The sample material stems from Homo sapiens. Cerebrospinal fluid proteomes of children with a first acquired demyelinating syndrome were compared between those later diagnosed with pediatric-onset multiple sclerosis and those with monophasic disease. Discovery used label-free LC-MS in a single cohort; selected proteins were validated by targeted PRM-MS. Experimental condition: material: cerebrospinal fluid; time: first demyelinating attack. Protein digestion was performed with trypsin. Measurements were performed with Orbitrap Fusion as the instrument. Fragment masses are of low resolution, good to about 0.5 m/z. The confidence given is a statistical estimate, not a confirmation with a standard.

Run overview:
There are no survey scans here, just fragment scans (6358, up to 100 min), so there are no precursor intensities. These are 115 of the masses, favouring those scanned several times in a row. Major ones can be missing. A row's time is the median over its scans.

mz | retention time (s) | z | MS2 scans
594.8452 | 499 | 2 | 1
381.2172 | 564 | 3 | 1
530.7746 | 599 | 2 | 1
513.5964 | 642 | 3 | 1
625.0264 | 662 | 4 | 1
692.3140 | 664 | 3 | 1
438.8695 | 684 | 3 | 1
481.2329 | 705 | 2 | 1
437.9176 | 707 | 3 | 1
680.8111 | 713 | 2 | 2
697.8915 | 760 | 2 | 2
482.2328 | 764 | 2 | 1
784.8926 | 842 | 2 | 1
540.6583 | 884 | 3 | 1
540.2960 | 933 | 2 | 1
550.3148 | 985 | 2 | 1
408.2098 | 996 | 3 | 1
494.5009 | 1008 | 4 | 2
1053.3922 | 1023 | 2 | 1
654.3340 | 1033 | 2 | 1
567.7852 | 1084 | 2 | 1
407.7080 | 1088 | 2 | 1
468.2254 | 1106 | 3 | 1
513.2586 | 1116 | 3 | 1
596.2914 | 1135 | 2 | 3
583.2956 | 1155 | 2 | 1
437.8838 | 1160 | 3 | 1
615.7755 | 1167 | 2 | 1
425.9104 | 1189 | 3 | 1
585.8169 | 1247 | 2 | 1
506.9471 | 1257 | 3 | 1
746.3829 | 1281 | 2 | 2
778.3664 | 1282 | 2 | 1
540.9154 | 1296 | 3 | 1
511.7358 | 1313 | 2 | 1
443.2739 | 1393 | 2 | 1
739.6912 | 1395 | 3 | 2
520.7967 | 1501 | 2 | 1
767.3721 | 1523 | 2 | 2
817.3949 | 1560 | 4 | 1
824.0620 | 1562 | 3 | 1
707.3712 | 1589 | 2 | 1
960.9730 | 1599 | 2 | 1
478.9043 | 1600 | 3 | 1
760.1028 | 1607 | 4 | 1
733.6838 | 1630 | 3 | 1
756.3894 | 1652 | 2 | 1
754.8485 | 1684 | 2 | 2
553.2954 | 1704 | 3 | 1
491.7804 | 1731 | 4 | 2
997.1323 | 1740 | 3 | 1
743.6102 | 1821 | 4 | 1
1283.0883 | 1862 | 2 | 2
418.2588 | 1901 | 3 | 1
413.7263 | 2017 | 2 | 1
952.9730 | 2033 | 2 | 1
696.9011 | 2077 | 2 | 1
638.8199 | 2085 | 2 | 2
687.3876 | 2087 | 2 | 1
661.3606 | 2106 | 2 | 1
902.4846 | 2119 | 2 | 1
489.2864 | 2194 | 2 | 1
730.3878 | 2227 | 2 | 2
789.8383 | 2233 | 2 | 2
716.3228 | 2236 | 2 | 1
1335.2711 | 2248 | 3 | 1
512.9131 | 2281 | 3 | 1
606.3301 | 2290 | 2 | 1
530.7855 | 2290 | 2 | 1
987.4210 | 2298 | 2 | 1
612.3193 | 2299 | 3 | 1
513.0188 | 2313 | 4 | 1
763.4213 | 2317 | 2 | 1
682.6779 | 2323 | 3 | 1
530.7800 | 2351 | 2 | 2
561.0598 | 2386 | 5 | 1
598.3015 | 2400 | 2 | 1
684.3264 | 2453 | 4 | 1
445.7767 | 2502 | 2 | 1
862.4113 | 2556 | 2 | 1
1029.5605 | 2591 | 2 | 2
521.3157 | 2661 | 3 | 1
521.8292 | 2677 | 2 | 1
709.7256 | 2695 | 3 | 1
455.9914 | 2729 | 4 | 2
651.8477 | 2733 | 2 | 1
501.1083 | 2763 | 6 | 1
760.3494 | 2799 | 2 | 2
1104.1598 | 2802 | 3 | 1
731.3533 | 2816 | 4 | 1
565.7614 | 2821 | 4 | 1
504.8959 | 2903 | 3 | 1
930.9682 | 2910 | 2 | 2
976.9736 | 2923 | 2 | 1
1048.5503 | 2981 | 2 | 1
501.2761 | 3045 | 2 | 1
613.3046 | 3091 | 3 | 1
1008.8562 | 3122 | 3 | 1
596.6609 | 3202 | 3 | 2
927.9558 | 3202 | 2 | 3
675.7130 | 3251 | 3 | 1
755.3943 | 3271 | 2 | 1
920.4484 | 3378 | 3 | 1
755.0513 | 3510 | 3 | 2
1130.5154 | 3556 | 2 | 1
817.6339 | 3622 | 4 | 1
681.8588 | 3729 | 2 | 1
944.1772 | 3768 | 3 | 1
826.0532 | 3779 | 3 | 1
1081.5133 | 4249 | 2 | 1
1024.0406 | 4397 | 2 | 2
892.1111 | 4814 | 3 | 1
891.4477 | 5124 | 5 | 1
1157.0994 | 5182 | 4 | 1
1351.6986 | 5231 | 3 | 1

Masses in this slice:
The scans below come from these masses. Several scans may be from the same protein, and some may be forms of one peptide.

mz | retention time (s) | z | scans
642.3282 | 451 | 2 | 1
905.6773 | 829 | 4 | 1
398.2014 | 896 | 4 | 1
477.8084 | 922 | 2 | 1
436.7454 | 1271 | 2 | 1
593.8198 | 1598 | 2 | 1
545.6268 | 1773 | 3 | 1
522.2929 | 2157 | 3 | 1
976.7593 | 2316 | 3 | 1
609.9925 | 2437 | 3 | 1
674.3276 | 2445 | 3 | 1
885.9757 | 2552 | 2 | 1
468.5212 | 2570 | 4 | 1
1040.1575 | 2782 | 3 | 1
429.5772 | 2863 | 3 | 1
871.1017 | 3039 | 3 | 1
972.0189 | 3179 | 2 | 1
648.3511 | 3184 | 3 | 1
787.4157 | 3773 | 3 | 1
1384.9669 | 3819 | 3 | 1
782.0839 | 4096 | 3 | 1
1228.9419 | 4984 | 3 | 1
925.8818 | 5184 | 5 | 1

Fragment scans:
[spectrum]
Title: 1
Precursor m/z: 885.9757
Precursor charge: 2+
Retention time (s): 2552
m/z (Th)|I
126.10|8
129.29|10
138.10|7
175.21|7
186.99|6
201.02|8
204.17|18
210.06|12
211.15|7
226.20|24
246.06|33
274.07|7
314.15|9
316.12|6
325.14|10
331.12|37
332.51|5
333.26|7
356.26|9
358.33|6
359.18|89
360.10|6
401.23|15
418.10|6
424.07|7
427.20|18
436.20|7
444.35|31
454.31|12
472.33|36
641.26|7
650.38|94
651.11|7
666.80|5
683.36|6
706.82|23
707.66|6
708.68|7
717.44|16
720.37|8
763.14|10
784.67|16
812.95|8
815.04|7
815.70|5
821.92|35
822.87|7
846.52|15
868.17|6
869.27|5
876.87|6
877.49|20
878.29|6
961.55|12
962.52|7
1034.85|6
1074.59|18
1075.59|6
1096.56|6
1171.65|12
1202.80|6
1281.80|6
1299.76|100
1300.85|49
Annotation:
1299.76  y11
650.38  y11(2+)
359.18  b4
1300.85  y11 iso1
472.33  b5
246.06  b3
444.35  a5
706.82  y12(2+)
204.17  y2
1074.59  y9
784.67  b14(2+)
717.44  y6
846.52  y7
961.55  y8
454.31  b5-18
129.29  y1-18
126.10  b2-17
812.95  b15(2+)
815.04  y14(2+)
333.26  y3
962.52  y8 iso1
360.10  b4 iso1
1075.59  y9 iso1
1202.80  y10
1281.80  y11-18
316.12  y3-17
Suggested sequence: AACLLPKLDELRDEGK
Conf.: very high, 99%

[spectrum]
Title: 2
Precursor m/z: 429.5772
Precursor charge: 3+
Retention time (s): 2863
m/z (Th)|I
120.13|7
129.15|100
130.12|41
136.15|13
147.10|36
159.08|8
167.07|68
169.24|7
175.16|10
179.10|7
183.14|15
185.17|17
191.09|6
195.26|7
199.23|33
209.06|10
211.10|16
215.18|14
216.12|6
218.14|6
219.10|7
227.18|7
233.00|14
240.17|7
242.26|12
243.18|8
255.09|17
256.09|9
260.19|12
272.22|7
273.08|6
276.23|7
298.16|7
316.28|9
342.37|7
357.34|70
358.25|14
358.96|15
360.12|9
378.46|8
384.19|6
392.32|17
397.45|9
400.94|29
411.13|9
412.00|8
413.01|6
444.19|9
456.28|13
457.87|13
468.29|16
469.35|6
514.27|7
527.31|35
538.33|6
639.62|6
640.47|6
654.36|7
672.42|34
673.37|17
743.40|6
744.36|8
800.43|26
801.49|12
Annotation:
129.15  y1-18
357.34  y3
147.10  y1
672.42  y5
400.94  y6(2+)
800.43  y6
673.37  y5 iso1
468.29  y4-18
233.00  a2
358.25  y3 iso1
242.26  y2-18
260.19  y2
159.08  imm. W
Suggested sequence: EMIIKWEPLK
Conf.: very high, 99%

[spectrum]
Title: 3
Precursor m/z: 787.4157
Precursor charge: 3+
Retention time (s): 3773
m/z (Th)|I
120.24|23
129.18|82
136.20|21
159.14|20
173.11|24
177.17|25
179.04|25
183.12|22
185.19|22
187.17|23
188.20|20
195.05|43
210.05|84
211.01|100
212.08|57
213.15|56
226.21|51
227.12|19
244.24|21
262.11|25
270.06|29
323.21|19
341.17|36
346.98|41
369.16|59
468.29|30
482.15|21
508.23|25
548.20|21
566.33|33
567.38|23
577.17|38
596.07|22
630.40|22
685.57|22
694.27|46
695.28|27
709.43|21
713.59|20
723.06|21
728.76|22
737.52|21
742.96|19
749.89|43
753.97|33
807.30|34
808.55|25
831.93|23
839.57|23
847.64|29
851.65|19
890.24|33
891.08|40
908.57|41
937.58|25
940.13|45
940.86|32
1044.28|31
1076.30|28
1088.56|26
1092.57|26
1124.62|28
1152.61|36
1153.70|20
Annotation:
211.01  b2
694.27  y5
940.13  y16(2+)
749.89  y20(3+)
908.57  y7
1152.61  y9
807.30  y6
753.97  y12(2+)
890.24  y15(2+)
695.28  y5 iso1
508.23  y3
120.24  imm. F
183.12  a2
482.15  b5
1153.70  y9 iso1
159.14  imm. W
Suggested sequence: IPDGVVSVSPKEPFTISVWM[+15.9949]R
Conf.: high, 90%

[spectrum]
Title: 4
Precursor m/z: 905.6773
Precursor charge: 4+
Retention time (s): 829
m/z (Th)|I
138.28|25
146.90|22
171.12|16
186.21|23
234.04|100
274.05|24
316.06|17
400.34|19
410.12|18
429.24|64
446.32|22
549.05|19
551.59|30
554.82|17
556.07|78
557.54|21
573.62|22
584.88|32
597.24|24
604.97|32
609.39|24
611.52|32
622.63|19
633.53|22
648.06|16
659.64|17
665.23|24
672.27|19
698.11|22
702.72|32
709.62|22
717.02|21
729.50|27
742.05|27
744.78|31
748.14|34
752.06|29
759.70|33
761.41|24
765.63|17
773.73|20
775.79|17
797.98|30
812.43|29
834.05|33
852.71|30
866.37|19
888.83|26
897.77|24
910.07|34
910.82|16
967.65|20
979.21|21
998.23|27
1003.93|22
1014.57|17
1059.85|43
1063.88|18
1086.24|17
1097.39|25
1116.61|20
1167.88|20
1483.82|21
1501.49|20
Annotation:
429.24  y5-18
1059.85  y23(2+)
744.78  y24(3+)
138.28  y3(2+)
597.24  b6
186.21  y2-18 or b4(2+)
698.11  y15(2+)
146.90  y1
1116.61  y24(2+)
1501.49  b13
554.82  y18(3+)
910.82  y20(2+)
Suggested sequence: DLAAEPGNM[+15.9949]WMRLPSDSAGIPQAGGEAEPHATAAGK
Conf.: very low, 25%
Alternatives: DLAAEPGNMWM[+15.9949]RLPSDSAGIPQAGGEAEPHATAAGK, very low, 20%; something unlisted, low, 55%
The doubt is over which residue is modified.

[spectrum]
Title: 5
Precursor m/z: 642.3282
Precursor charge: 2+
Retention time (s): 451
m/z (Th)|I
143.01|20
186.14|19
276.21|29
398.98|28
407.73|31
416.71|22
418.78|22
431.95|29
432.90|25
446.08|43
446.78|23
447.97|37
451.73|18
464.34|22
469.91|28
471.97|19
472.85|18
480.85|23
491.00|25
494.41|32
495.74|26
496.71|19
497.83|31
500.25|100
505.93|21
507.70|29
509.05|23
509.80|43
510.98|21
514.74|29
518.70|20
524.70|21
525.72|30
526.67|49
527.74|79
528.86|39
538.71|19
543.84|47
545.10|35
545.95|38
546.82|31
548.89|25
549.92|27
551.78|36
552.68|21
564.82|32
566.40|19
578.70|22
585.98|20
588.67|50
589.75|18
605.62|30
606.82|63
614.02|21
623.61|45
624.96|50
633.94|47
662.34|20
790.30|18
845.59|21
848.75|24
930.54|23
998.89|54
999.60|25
Annotation:
500.25  y8(2+)
998.89  y8
494.41  b4
276.21  y2
464.34  y7(2+)
662.34  y5
790.30  y6
Suggested sequence: WVAHQEKETR
Conf.: very high, 98%

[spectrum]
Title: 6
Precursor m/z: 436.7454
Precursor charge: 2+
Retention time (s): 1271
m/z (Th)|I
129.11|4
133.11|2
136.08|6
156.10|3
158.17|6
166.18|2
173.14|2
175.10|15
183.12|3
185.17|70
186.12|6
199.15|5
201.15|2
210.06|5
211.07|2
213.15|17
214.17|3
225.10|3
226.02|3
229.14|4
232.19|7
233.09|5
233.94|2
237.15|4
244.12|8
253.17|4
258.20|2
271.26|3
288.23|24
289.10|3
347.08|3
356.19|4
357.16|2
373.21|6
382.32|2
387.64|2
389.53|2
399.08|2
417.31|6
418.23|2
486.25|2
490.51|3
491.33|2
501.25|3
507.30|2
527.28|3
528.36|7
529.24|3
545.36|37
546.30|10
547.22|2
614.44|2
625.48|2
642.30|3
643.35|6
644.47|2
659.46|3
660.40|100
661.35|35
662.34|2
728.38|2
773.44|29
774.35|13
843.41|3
Annotation:
545.36  y5
288.23  y2
175.10  y1
546.30  y5 iso1
158.17  y1-17
229.14  b2
527.28  y5-18
271.26  y2-17
201.15  a2
Suggested sequence: DIVAEGLR
Conf.: very high, 98%

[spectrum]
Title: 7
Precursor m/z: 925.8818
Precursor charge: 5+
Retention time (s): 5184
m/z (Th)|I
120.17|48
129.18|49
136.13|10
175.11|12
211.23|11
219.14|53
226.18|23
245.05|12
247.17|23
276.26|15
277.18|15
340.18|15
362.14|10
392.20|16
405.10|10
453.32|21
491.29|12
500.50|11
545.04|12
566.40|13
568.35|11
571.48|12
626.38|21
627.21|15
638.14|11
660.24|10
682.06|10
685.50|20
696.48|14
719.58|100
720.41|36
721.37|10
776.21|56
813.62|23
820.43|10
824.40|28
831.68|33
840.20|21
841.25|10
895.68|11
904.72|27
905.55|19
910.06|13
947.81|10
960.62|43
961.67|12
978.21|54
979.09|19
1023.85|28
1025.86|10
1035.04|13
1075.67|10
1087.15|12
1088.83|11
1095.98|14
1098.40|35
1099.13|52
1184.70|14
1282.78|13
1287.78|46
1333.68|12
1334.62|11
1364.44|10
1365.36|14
Annotation:
719.58  y12(2+)
776.21  y13(2+)
978.21  y16(2+)
219.14  a2
1099.13  y18(2+)
120.17  imm. F
1287.78  y32(3+)
960.62  y8
1098.40  y27(3+)
904.72  y15(2+)
247.17  b2
813.62  y7
840.20  y14(2+)
626.38  y10(2+)
685.50  y6
1184.70  y29(3+)
910.06  y22(3+)
545.04  y9(2+)
961.67  y8 iso1
1333.68  b11
491.29  b4
175.11  y1
571.48  y5
1088.83  y9
500.50  y4
638.14  b5
1334.62  b11 iso1
362.14  b3
947.81  y23(3+)
1075.67  b9
1364.44  y22(2+)
136.13  imm. Y
Suggested sequence: VFDEFKPLVEEPQNLIKQNC[+57.0215]ELFEQLGEYKFQNALLVR
Conf.: very high, 99%

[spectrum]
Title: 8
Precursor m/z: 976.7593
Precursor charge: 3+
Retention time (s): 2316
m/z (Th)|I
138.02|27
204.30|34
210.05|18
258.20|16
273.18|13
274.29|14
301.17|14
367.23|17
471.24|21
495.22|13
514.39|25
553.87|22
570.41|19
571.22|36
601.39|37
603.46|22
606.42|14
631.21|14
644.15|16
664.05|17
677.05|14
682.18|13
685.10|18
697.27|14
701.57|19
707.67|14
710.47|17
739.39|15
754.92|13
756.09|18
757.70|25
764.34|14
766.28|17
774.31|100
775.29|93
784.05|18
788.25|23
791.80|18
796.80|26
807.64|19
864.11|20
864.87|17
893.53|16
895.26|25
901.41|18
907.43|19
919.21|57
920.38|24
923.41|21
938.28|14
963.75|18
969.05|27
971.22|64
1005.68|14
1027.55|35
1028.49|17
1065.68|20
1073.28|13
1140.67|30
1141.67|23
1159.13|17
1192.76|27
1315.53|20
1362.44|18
Annotation:
971.22  prec-18(3+)
919.21  b7
601.39  b10(2+)
1027.55  y9
204.30  y2
1140.67  y10
895.26  b15(2+)
514.39  y9(2+)
757.70  y13(2+)
920.38  b7 iso1
1141.67  y10 iso1
901.41  b7-18
367.23  y3
1028.49  y9 iso1
739.39  y6
606.42  y5-18
1005.68  y18(2+)
495.22  y4
Suggested sequence: EEC[+57.0215]EHAYPGQITQNMLC[+57.0215]AGDEKYGK
Conf.: very high, 99%

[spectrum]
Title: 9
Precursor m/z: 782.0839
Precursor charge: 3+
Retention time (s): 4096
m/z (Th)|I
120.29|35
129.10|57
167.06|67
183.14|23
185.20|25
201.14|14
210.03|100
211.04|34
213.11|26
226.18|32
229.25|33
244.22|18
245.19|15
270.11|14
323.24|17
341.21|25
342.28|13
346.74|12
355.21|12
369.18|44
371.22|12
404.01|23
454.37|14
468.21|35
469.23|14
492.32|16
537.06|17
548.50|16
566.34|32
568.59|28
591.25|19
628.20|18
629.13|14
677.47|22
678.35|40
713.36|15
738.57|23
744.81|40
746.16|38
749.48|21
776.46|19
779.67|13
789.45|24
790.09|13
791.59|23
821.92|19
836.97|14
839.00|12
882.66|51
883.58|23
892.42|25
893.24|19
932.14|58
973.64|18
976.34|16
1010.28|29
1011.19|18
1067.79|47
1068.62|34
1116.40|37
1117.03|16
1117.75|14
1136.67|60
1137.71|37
Against scan 3, this peptide measures about 16.00 Da lighter. Shifted by that mass: scan 3's y3 to 492.32, y5 to 678.35, y6 to 791.59, y7 to 892.42, y9 to 1136.67.
Annotation:
1136.67  y9
932.14  y16(2+)
882.66  y15(2+)
1067.79  y19(2+)
678.35  y5
744.81  y20(3+)
746.16  y12(2+)
1137.71  y9 iso1
1116.40  y20(2+)
120.29  imm. F
1010.28  y18(2+)
892.42  y7
789.45  y13(2+)
183.14  a2
791.59  y6
749.48  b8-18
776.46  prec-18(3+)
591.25  y4
492.32  y3
839.00  y14(2+)
355.21  a4
Suggested sequence: IPDGVVSVSPKEPFTISVWMR
Conf.: very high, 99%

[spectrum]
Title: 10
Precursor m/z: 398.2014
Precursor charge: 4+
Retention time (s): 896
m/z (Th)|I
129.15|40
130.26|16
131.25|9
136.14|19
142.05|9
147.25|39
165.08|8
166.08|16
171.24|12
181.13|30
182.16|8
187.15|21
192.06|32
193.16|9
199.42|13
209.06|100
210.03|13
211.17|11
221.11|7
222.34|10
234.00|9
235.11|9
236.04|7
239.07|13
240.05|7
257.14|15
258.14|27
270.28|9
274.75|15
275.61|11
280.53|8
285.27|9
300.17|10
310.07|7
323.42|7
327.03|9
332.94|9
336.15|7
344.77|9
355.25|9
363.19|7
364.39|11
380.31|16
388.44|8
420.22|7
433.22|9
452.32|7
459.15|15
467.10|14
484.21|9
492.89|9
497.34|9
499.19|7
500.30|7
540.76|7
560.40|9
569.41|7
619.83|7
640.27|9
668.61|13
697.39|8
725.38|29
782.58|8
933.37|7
Annotation:
209.06  b2
129.15  y1-18
147.25  y1
181.13  a2
668.61  b7
560.40  y5
697.39  y7-17
388.44  y3
933.37  b10
Suggested sequence: AHPAGSFHAGPGDLQK
Conf.: very high, 99%

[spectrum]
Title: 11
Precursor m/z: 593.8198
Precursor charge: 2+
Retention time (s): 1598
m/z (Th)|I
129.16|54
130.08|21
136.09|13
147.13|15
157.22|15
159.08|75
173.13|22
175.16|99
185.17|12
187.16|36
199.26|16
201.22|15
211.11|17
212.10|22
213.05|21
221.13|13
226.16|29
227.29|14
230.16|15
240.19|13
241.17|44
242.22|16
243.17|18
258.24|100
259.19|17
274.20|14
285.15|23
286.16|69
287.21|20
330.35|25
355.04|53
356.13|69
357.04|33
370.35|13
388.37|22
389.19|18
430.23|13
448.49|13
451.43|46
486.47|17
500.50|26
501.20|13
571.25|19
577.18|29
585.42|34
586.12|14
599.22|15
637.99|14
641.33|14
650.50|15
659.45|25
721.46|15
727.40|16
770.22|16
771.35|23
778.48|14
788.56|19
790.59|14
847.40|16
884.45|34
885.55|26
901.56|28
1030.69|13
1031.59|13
Annotation:
258.24  a2
175.16  y1
286.16  b2
451.43  y8(2+)
901.56  y8
659.45  y6
330.35  y6(2+)
388.37  y3
788.56  y7
370.35  y3-18
Suggested sequence: WVIEAAEGRR
Conf.: very high, 99%

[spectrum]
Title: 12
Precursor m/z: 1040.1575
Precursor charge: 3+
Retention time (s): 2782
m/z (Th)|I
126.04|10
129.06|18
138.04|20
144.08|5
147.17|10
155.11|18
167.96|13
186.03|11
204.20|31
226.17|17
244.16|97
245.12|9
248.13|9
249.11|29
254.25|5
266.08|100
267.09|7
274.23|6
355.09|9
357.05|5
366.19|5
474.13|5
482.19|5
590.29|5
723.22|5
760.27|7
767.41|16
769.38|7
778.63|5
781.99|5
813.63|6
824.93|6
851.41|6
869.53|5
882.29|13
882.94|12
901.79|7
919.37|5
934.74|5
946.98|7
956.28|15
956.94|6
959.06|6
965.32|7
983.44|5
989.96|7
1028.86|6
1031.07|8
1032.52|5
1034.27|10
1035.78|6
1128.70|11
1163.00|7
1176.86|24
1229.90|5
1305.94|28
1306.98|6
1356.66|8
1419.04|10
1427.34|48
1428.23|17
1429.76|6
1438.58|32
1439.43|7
Annotation:
266.08  b2
244.16  y2
1427.34  y24(2+)
1438.58  b24(2+)
249.11  b2-17
1176.86  y20(2+)
129.06  y1-18
226.17  y2-18
767.41  b6
882.29  y15(2+)
147.17  y1
1034.27  prec-18(3+)
248.13  b2-18
1356.66  b11
956.94  b16(2+)
Suggested sequence: HQPQEFPTYVEPTNDEICEAFRKDPK
Conf.: high, 90%

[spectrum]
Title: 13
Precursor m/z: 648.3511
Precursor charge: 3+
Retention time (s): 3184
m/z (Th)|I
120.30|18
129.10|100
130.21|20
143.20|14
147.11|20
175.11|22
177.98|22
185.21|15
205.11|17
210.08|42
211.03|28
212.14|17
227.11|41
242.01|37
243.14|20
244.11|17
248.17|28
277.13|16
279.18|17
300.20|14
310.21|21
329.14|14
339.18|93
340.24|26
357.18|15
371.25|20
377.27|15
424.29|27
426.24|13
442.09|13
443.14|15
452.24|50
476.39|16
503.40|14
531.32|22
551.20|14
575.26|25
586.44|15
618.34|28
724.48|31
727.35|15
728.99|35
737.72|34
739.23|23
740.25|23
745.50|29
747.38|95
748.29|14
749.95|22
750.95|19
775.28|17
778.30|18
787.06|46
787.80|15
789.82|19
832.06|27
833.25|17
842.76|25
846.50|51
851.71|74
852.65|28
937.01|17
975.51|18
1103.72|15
Annotation:
129.10  b2
851.71  y15(2+)
846.50  y8
452.24  b5-18
787.06  y14(2+)
242.01  b3
737.72  y13(2+)
248.17  y2
575.26  y5
147.11  y1
371.25  b4
975.51  y9
377.27  y3
1103.72  y10
727.35  b7
Suggested sequence: AGIEVQEIKEAEAVVETK
Conf.: very high, 99%

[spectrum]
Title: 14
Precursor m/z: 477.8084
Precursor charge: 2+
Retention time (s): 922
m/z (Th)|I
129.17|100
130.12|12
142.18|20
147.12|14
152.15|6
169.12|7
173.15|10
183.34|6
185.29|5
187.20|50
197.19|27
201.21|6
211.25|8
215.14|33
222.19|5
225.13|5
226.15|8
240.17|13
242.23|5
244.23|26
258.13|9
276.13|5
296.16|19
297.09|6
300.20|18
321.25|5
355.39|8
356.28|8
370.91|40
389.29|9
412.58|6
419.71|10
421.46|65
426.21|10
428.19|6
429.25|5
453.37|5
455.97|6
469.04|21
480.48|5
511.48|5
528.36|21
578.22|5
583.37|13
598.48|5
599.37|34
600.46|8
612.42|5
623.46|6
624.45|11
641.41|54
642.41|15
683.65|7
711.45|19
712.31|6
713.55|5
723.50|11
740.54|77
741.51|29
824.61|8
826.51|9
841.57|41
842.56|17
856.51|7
Annotation:
129.17  y1-18
244.23  y2
469.04  prec-18(2+)
711.45  b6
147.12  y1
583.37  y5-17
826.51  y7
355.39  b3
226.15  y2-18
712.31  b6 iso1
242.23  b2
225.13  b2-17
598.48  b5
Suggested sequence: QLLSRLPK
Conf.: low, 45%
Alternatives: QILSRLPK, low, 45%
Mass alone cannot separate the I and L versions.

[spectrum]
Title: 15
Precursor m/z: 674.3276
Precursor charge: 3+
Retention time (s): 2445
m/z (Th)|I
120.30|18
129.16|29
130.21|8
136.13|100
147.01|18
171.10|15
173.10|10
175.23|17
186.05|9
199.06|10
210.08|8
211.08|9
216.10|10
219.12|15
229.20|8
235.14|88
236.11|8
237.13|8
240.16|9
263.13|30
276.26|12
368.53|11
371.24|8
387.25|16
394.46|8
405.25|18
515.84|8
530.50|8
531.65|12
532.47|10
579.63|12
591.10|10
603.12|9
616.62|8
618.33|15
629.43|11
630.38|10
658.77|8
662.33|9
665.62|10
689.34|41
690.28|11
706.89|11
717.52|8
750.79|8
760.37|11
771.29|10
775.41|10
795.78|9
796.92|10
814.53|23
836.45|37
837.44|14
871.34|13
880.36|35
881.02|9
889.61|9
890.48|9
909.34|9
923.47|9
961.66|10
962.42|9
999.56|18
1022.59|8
Annotation:
136.13  imm. Y
235.14  a2
689.34  y6
836.45  y7
880.36  y15(2+)
263.13  b2
129.16  y1-18
814.53  y14(2+)
147.01  y1
999.56  y8
405.25  y3
387.25  y3-18
618.33  y5
837.44  y7 iso1
276.26  y2
706.89  y12(2+)
690.28  y6 iso1
961.66  y16(2+)
909.34  b8
1022.59  b9
Suggested sequence: VYMSQKGDLYFANVEEK
Conf.: very high, 99%

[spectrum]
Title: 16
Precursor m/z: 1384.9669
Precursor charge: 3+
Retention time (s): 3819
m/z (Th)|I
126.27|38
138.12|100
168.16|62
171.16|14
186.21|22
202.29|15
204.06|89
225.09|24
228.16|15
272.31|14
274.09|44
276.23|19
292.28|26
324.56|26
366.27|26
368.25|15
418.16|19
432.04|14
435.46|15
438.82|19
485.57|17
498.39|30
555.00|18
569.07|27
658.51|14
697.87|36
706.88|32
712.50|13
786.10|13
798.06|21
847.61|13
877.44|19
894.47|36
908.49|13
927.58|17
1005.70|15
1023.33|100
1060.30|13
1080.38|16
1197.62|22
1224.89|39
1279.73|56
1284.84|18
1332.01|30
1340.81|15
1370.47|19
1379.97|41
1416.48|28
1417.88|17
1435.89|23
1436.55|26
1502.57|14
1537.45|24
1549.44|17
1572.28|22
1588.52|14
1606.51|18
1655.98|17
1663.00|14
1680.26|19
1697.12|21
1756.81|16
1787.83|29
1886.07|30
Annotation:
1023.33  y18(2+)
894.47  y15(2+)
706.88  y12(2+)
498.39  b4
1787.83  y15
569.07  b5
225.09  b2
1197.62  y10
418.16  y4
908.49  b8-18
Suggested sequence: SHC[+57.0215]IAEVENDEMPADLPSLAADFVESKDVC[+57.0215]KNYAEAK
Conf.: high, 90%

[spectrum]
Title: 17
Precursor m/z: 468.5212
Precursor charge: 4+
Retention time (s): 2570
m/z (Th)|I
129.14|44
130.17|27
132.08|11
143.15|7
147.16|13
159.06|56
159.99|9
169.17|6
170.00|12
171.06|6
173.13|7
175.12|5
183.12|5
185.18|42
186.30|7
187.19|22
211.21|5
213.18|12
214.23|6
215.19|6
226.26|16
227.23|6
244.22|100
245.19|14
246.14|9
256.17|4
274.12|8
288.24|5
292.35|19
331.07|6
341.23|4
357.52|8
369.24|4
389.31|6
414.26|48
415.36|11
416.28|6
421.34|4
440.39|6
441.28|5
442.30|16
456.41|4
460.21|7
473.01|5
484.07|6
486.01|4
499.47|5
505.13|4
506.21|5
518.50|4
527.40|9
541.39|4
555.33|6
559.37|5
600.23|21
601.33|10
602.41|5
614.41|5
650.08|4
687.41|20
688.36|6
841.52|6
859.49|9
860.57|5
Annotation:
244.22  y2
159.06  imm. W
414.26  y4
129.14  y1-18
185.18  a2
600.23  y5
687.41  y6
226.26  y2-18
147.16  y1
213.18  b2
415.36  y4 iso1
601.33  y5 iso1
527.40  a5 or b10-18(2+)
440.39  b4
688.36  y6 iso1
555.33  b5
341.23  b3
Suggested sequence: VIKVDKDTATLSWGLPK
Conf.: very high, 99%

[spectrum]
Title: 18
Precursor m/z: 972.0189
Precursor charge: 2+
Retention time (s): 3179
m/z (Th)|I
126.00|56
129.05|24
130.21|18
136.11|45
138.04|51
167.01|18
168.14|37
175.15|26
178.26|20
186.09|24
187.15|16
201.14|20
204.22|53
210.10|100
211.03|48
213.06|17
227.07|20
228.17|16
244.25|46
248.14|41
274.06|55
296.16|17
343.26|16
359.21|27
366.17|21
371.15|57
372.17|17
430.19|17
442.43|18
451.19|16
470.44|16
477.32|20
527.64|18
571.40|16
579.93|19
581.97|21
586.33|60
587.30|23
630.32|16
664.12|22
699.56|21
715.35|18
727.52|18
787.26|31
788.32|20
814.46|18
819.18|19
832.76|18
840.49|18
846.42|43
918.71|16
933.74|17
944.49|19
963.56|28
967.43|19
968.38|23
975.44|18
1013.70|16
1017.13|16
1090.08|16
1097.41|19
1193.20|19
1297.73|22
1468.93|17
The same neutral mass as scan 13, at another charge and at about the same time. Recurring here: that scan's b2, b4, y2, y8, y9 and y14(2+).
Annotation:
371.15  b4
846.42  y8
248.14  y2
787.26  y14(2+)
359.21  y3-18
129.05  b2
968.38  b9
1297.73  b12
1097.41  b10
840.49  b8
975.44  y9
372.17  b4 iso1
343.26  a4
Suggested sequence: AGIEVQEIKEAEAVVETK
Conf.: very high, 99%

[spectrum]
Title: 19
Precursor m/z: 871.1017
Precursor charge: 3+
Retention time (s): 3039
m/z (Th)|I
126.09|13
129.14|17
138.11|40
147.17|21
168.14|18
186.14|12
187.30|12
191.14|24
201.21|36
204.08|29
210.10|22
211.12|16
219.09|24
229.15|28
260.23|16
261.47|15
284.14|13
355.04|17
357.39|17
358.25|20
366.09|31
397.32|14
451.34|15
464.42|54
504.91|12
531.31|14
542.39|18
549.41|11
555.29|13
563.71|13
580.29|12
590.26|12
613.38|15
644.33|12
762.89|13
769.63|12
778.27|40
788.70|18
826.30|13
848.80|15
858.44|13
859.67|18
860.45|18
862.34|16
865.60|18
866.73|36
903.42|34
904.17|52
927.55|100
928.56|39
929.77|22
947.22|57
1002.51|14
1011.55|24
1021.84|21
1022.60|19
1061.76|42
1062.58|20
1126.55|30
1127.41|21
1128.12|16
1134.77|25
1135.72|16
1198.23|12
Annotation:
927.55  y9
464.42  y9(2+)
778.27  b14(2+)
928.56  y9 iso1
201.21  b2-18
1126.55  b10
191.14  a2
219.09  b2
1127.41  b10 iso1
147.17  y1
129.14  y1-18
260.23  y2
613.38  b11(2+)
531.31  y5
644.33  y6
769.63  y21(3+) or b14-18(2+)
Suggested sequence: FASEEYRGSVVENSEPGELVATLK
Conf.: high, 90%

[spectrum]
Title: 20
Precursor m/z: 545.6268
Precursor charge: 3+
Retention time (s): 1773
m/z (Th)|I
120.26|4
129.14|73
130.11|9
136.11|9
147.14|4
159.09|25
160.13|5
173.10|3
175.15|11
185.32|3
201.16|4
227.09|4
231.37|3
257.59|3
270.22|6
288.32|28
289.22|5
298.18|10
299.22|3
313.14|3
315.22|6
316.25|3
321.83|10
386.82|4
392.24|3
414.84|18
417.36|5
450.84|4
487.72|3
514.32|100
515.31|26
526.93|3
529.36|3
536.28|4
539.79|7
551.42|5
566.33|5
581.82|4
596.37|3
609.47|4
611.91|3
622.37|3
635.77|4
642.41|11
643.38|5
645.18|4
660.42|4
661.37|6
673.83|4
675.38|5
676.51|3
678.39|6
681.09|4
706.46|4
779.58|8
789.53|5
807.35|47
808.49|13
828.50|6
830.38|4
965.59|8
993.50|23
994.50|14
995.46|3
Annotation:
514.32  y4
807.35  b7
288.32  y2
515.31  y4 iso1
159.09  imm. W
993.50  b8
414.84  y6(2+)
994.50  b8 iso1
808.49  b7 iso1
642.41  y5
175.15  y1
321.83  y5(2+)
136.11  imm. Y
661.37  b6-17
828.50  y6
678.39  b6
270.22  y2-18
417.36  y3
643.38  y5 iso1
566.33  y9(2+)
Suggested sequence: YRALSSEWKPEIR
Conf.: very high, 99%

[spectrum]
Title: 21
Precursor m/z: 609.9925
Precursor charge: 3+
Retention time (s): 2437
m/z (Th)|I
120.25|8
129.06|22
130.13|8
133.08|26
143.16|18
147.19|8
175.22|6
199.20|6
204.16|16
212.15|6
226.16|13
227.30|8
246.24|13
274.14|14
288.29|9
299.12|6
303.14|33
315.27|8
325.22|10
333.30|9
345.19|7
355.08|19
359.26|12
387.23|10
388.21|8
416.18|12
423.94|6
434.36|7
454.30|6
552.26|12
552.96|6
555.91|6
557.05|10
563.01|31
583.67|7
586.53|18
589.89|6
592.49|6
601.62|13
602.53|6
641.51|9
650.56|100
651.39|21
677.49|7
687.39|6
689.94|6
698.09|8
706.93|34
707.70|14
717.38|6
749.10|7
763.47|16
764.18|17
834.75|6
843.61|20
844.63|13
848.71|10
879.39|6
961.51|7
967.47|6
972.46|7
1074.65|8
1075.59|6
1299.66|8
Relative to scan 1, the neutral mass is about 57.02 Da heavier. The peaks in common include that scan's y2, y3, y6, y8, y9, y11, y11(2+) and y12(2+). Moved by the same mass, divided by the ion's charge: that scan's b3 to 303.14, b4 to 416.18, y14(2+) to 843.61.
Annotation:
650.56  y11(2+)
706.93  y12(2+)
303.14  b3
563.01  y14(3+)
129.06  y1-18
843.61  y14(2+)
586.53  y15(3+)
143.16  b2
204.16  y2
763.47  y13(2+)
601.62  y10(2+)
416.18  b4
359.26  y6(2+) or y9(3+)
641.51  y11-18(2+)
333.30  y3
147.19  y1
1299.66  y11
698.09  y12-18(2+)
1074.65  y9
961.51  y8
423.94  y7(2+)
717.38  y6
1075.59  y9 iso1
Suggested sequence: AAC[+57.0215]LLPKLDELRDEGK
Conf.: very high, 99%

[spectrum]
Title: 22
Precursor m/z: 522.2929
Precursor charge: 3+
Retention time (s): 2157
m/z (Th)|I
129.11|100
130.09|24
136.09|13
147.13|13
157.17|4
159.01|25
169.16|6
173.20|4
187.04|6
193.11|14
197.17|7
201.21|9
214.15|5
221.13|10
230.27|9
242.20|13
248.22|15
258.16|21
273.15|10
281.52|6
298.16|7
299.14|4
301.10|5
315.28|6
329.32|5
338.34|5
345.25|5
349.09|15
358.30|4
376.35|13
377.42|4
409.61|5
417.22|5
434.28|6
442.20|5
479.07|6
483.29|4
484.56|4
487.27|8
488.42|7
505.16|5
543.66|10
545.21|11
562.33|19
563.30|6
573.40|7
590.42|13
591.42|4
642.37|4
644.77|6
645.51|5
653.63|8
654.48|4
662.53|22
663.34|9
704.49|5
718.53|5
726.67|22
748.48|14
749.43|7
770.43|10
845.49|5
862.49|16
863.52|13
Annotation:
129.11  y1-18
159.01  imm. W
662.53  y10(2+)
726.67  y11(2+)
562.33  y4
862.49  y6
248.22  y2
748.48  y5
590.42  b5
147.13  y1
376.35  y3
136.09  imm. Y
242.20  b2
230.27  y2-18
749.43  y5 iso1
563.30  y4 iso1
845.49  y6-17
214.15  a2
591.42  b5 iso1
377.42  y3 iso1
358.30  y3-18
Suggested sequence: LKGYQINWWKTK
Conf.: very high, 99%

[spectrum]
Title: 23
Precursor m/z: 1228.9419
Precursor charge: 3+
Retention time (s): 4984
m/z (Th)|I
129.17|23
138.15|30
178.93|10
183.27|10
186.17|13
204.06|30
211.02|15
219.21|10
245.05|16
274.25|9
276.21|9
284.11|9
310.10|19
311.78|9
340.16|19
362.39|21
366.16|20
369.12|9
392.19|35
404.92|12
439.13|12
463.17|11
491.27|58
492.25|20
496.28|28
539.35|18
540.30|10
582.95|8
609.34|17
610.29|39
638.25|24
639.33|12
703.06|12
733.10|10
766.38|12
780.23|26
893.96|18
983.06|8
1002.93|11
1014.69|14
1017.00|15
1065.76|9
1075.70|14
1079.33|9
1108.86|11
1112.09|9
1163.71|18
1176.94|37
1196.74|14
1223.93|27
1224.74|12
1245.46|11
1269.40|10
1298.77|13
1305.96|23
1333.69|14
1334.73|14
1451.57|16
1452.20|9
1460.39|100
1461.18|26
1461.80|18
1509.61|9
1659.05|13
Against scan 7, the neutral mass is about 940.57 Da lighter. Shared peaks include that scan's b4, b5, b9 and b11.
Annotation:
1460.39  y24(2+)
491.27  b4
610.29  a5
1176.94  y19(2+)
496.28  y4
780.23  b13(2+)
638.25  b5
129.17  y1-18
1305.96  y21(2+)
492.25  b4 iso1
310.10  y2
609.34  y5
1075.70  b9
1333.69  b11
1334.73  b11 iso1
639.33  b5 iso1
439.13  y3
766.38  b6
1108.86  y27(3+)
219.21  a2
1065.76  y26(3+)
Suggested sequence: VFDEFKPLVEEPQNLIKQNC[+57.0215]ELFEQ[+0.9840]LGEYK
Conf.: moderate, 65%
Alternatives: VFDEFKPLVEEPQNLIKQ[+0.9840]NC[+57.0215]ELFEQLGEYK, very low, 15%; something unlisted, very low, 20%
The doubt is over which residue is modified.

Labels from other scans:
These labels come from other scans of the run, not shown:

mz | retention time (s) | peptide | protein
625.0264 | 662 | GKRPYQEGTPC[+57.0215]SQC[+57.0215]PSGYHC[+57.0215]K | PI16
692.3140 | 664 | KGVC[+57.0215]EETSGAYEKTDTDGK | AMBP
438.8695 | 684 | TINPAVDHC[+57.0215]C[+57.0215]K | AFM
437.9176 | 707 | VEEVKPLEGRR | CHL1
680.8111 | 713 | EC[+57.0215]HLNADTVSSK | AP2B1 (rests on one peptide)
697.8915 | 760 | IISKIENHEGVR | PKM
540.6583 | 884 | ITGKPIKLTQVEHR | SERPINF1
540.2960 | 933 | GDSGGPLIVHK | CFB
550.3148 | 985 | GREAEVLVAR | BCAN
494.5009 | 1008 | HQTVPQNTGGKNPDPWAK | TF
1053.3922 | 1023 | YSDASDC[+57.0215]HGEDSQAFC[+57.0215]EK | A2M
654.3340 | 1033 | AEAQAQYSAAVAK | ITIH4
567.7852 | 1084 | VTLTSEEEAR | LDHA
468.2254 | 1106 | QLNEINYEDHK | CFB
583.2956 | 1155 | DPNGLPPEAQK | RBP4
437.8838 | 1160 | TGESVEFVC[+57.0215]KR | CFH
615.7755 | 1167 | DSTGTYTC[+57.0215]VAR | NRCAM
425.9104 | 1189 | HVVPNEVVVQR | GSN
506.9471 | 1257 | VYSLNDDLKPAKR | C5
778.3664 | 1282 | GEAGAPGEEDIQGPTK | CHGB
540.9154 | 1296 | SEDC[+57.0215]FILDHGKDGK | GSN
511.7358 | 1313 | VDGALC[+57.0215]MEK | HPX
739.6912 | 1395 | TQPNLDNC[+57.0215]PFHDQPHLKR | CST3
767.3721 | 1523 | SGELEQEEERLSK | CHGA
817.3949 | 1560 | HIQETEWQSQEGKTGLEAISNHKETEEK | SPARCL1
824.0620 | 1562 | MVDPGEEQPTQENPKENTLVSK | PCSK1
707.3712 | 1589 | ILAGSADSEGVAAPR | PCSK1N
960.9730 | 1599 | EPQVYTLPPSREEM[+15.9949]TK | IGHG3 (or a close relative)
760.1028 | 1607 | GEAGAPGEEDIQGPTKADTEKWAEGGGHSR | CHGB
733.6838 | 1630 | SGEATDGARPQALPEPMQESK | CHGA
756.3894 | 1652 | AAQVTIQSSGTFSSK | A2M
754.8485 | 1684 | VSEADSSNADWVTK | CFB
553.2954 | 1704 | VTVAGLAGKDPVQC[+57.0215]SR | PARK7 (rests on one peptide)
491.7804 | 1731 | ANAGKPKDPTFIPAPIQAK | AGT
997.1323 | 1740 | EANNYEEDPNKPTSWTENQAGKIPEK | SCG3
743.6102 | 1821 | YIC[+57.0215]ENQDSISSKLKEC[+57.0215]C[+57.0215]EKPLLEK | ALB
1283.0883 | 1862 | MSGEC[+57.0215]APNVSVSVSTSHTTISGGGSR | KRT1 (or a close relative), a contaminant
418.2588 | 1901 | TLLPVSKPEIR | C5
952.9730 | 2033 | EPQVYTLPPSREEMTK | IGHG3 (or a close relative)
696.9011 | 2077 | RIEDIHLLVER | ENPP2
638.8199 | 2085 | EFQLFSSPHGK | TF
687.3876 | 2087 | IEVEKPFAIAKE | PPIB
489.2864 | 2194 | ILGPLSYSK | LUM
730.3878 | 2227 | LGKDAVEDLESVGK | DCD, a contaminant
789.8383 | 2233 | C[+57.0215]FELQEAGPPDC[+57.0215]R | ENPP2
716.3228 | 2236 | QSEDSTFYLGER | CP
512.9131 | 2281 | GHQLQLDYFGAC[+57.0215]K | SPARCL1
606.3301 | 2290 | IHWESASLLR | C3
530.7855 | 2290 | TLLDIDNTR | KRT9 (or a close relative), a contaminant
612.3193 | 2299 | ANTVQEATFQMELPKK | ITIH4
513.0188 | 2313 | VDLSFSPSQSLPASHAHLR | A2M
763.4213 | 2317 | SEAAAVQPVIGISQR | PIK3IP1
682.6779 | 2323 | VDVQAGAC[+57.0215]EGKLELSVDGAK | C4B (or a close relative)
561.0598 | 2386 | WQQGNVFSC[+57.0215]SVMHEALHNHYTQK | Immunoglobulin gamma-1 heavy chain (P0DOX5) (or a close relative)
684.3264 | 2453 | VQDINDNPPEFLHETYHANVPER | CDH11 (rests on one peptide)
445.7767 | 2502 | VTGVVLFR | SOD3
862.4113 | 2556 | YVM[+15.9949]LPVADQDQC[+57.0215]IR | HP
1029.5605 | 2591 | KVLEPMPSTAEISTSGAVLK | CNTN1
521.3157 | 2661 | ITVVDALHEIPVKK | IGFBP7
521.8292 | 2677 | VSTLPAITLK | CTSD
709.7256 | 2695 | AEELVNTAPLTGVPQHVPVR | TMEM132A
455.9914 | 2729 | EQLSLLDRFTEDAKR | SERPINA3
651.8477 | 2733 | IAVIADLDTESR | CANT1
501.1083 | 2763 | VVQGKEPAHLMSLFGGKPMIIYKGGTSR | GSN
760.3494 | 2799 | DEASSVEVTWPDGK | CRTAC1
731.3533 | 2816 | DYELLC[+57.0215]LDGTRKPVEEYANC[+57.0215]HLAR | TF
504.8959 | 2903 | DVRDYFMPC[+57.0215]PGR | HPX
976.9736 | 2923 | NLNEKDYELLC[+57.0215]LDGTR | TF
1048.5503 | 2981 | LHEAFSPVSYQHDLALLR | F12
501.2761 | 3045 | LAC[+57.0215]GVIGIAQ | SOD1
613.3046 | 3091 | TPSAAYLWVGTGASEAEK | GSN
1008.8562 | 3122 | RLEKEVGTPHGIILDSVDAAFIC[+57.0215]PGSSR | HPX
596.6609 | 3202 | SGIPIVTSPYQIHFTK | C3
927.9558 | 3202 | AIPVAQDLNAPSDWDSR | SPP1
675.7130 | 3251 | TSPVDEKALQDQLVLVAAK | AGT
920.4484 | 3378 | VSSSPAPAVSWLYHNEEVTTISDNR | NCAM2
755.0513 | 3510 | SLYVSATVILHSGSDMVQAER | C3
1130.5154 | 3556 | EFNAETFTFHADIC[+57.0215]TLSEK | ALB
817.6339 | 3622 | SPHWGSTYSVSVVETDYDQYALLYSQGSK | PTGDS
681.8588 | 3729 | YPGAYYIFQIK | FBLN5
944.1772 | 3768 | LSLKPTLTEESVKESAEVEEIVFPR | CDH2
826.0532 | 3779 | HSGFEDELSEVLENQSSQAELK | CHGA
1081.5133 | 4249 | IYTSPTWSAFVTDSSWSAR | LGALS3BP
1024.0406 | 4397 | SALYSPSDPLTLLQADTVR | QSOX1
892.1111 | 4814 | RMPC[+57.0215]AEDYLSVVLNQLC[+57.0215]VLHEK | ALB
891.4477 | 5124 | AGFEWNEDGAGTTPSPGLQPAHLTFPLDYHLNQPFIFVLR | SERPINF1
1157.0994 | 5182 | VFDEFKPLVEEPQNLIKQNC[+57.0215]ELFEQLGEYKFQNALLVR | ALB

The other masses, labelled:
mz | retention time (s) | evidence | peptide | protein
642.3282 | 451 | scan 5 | WVAHQEKETR | MEGF8
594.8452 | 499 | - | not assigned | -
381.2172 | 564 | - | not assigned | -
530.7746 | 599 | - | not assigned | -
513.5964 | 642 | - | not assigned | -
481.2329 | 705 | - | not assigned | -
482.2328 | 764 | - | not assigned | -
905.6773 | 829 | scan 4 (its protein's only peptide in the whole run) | DLAAEPGNM[+15.9949]WMRLPSDSAGIPQAGGEAEPHATAAGK (only a guess) | ZBTB18, if the peptide is right (rests on one peptide)
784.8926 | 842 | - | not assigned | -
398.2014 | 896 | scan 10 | AHPAGSFHAGPGDLQK | ST6GAL2
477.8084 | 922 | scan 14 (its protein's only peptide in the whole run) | QLLSRLPK (I or L uncertain) | EIF2AK4 (or a close relative) (rests on one peptide)
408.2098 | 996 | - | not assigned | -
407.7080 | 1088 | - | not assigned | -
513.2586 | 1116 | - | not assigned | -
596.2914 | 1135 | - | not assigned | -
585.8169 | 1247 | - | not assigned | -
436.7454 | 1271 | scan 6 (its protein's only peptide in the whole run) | DIVAEGLR | FASTK (rests on one peptide)
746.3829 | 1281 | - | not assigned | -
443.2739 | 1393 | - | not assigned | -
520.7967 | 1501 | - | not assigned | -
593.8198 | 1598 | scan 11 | WVIEAAEGRR | SEZ6L2
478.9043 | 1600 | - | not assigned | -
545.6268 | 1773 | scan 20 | YRALSSEWKPEIR | NCAM1
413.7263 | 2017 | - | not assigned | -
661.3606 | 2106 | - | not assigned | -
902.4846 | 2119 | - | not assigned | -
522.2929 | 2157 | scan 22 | LKGYQINWWKTK | CHL1
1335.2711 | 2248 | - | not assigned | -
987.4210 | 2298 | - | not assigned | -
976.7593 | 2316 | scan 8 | EEC[+57.0215]EHAYPGQITQNMLC[+57.0215]AGDEKYGK | KLK6
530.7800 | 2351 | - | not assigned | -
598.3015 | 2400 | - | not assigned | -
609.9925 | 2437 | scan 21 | AAC[+57.0215]LLPKLDELRDEGK | ALB
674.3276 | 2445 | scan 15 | VYMSQKGDLYFANVEEK | CHL1
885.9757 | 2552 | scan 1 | AACLLPKLDELRDEGK | ALB
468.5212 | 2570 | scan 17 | VIKVDKDTATLSWGLPK | CHL1
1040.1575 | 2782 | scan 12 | HQPQEFPTYVEPTNDEICEAFRKDPK | GC
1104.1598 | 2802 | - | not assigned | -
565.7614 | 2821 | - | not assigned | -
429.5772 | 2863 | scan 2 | EMIIKWEPLK | CHL1
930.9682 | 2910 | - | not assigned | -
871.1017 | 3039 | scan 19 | FASEEYRGSVVENSEPGELVATLK | FAT2
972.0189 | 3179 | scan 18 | AGIEVQEIKEAEAVVETK | PAM
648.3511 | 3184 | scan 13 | AGIEVQEIKEAEAVVETK | PAM
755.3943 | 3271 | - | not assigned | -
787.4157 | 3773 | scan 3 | IPDGVVSVSPKEPFTISVWM[+15.9949]R | CLSTN1
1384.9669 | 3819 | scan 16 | SHC[+57.0215]IAEVENDEMPADLPSLAADFVESKDVC[+57.0215]KNYAEAK | ALB
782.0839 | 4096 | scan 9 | IPDGVVSVSPKEPFTISVWMR | CLSTN1
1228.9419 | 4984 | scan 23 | VFDEFKPLVEEPQNLIKQNC[+57.0215]ELFEQ[+0.9840]LGEYK (uncertain) | ALB, if the peptide is right
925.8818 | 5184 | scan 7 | VFDEFKPLVEEPQNLIKQNC[+57.0215]ELFEQLGEYKFQNALLVR | ALB
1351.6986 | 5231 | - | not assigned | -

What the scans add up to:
- Scans 1, 7, 16 and 21: 3 peptides of Albumin (ALB, P02768). These scans cover residues 199-214, 311-347 and 397-434 of its 609 residues. Scan 23 may belong here too.
- Scans 2, 15, 17 and 22: 4 peptides of Neural cell adhesion molecule L1-like protein (CHL1, O00533). These scans cover residues 180-196, 727-736, 842-853 and 924-940 of its 1208 residues.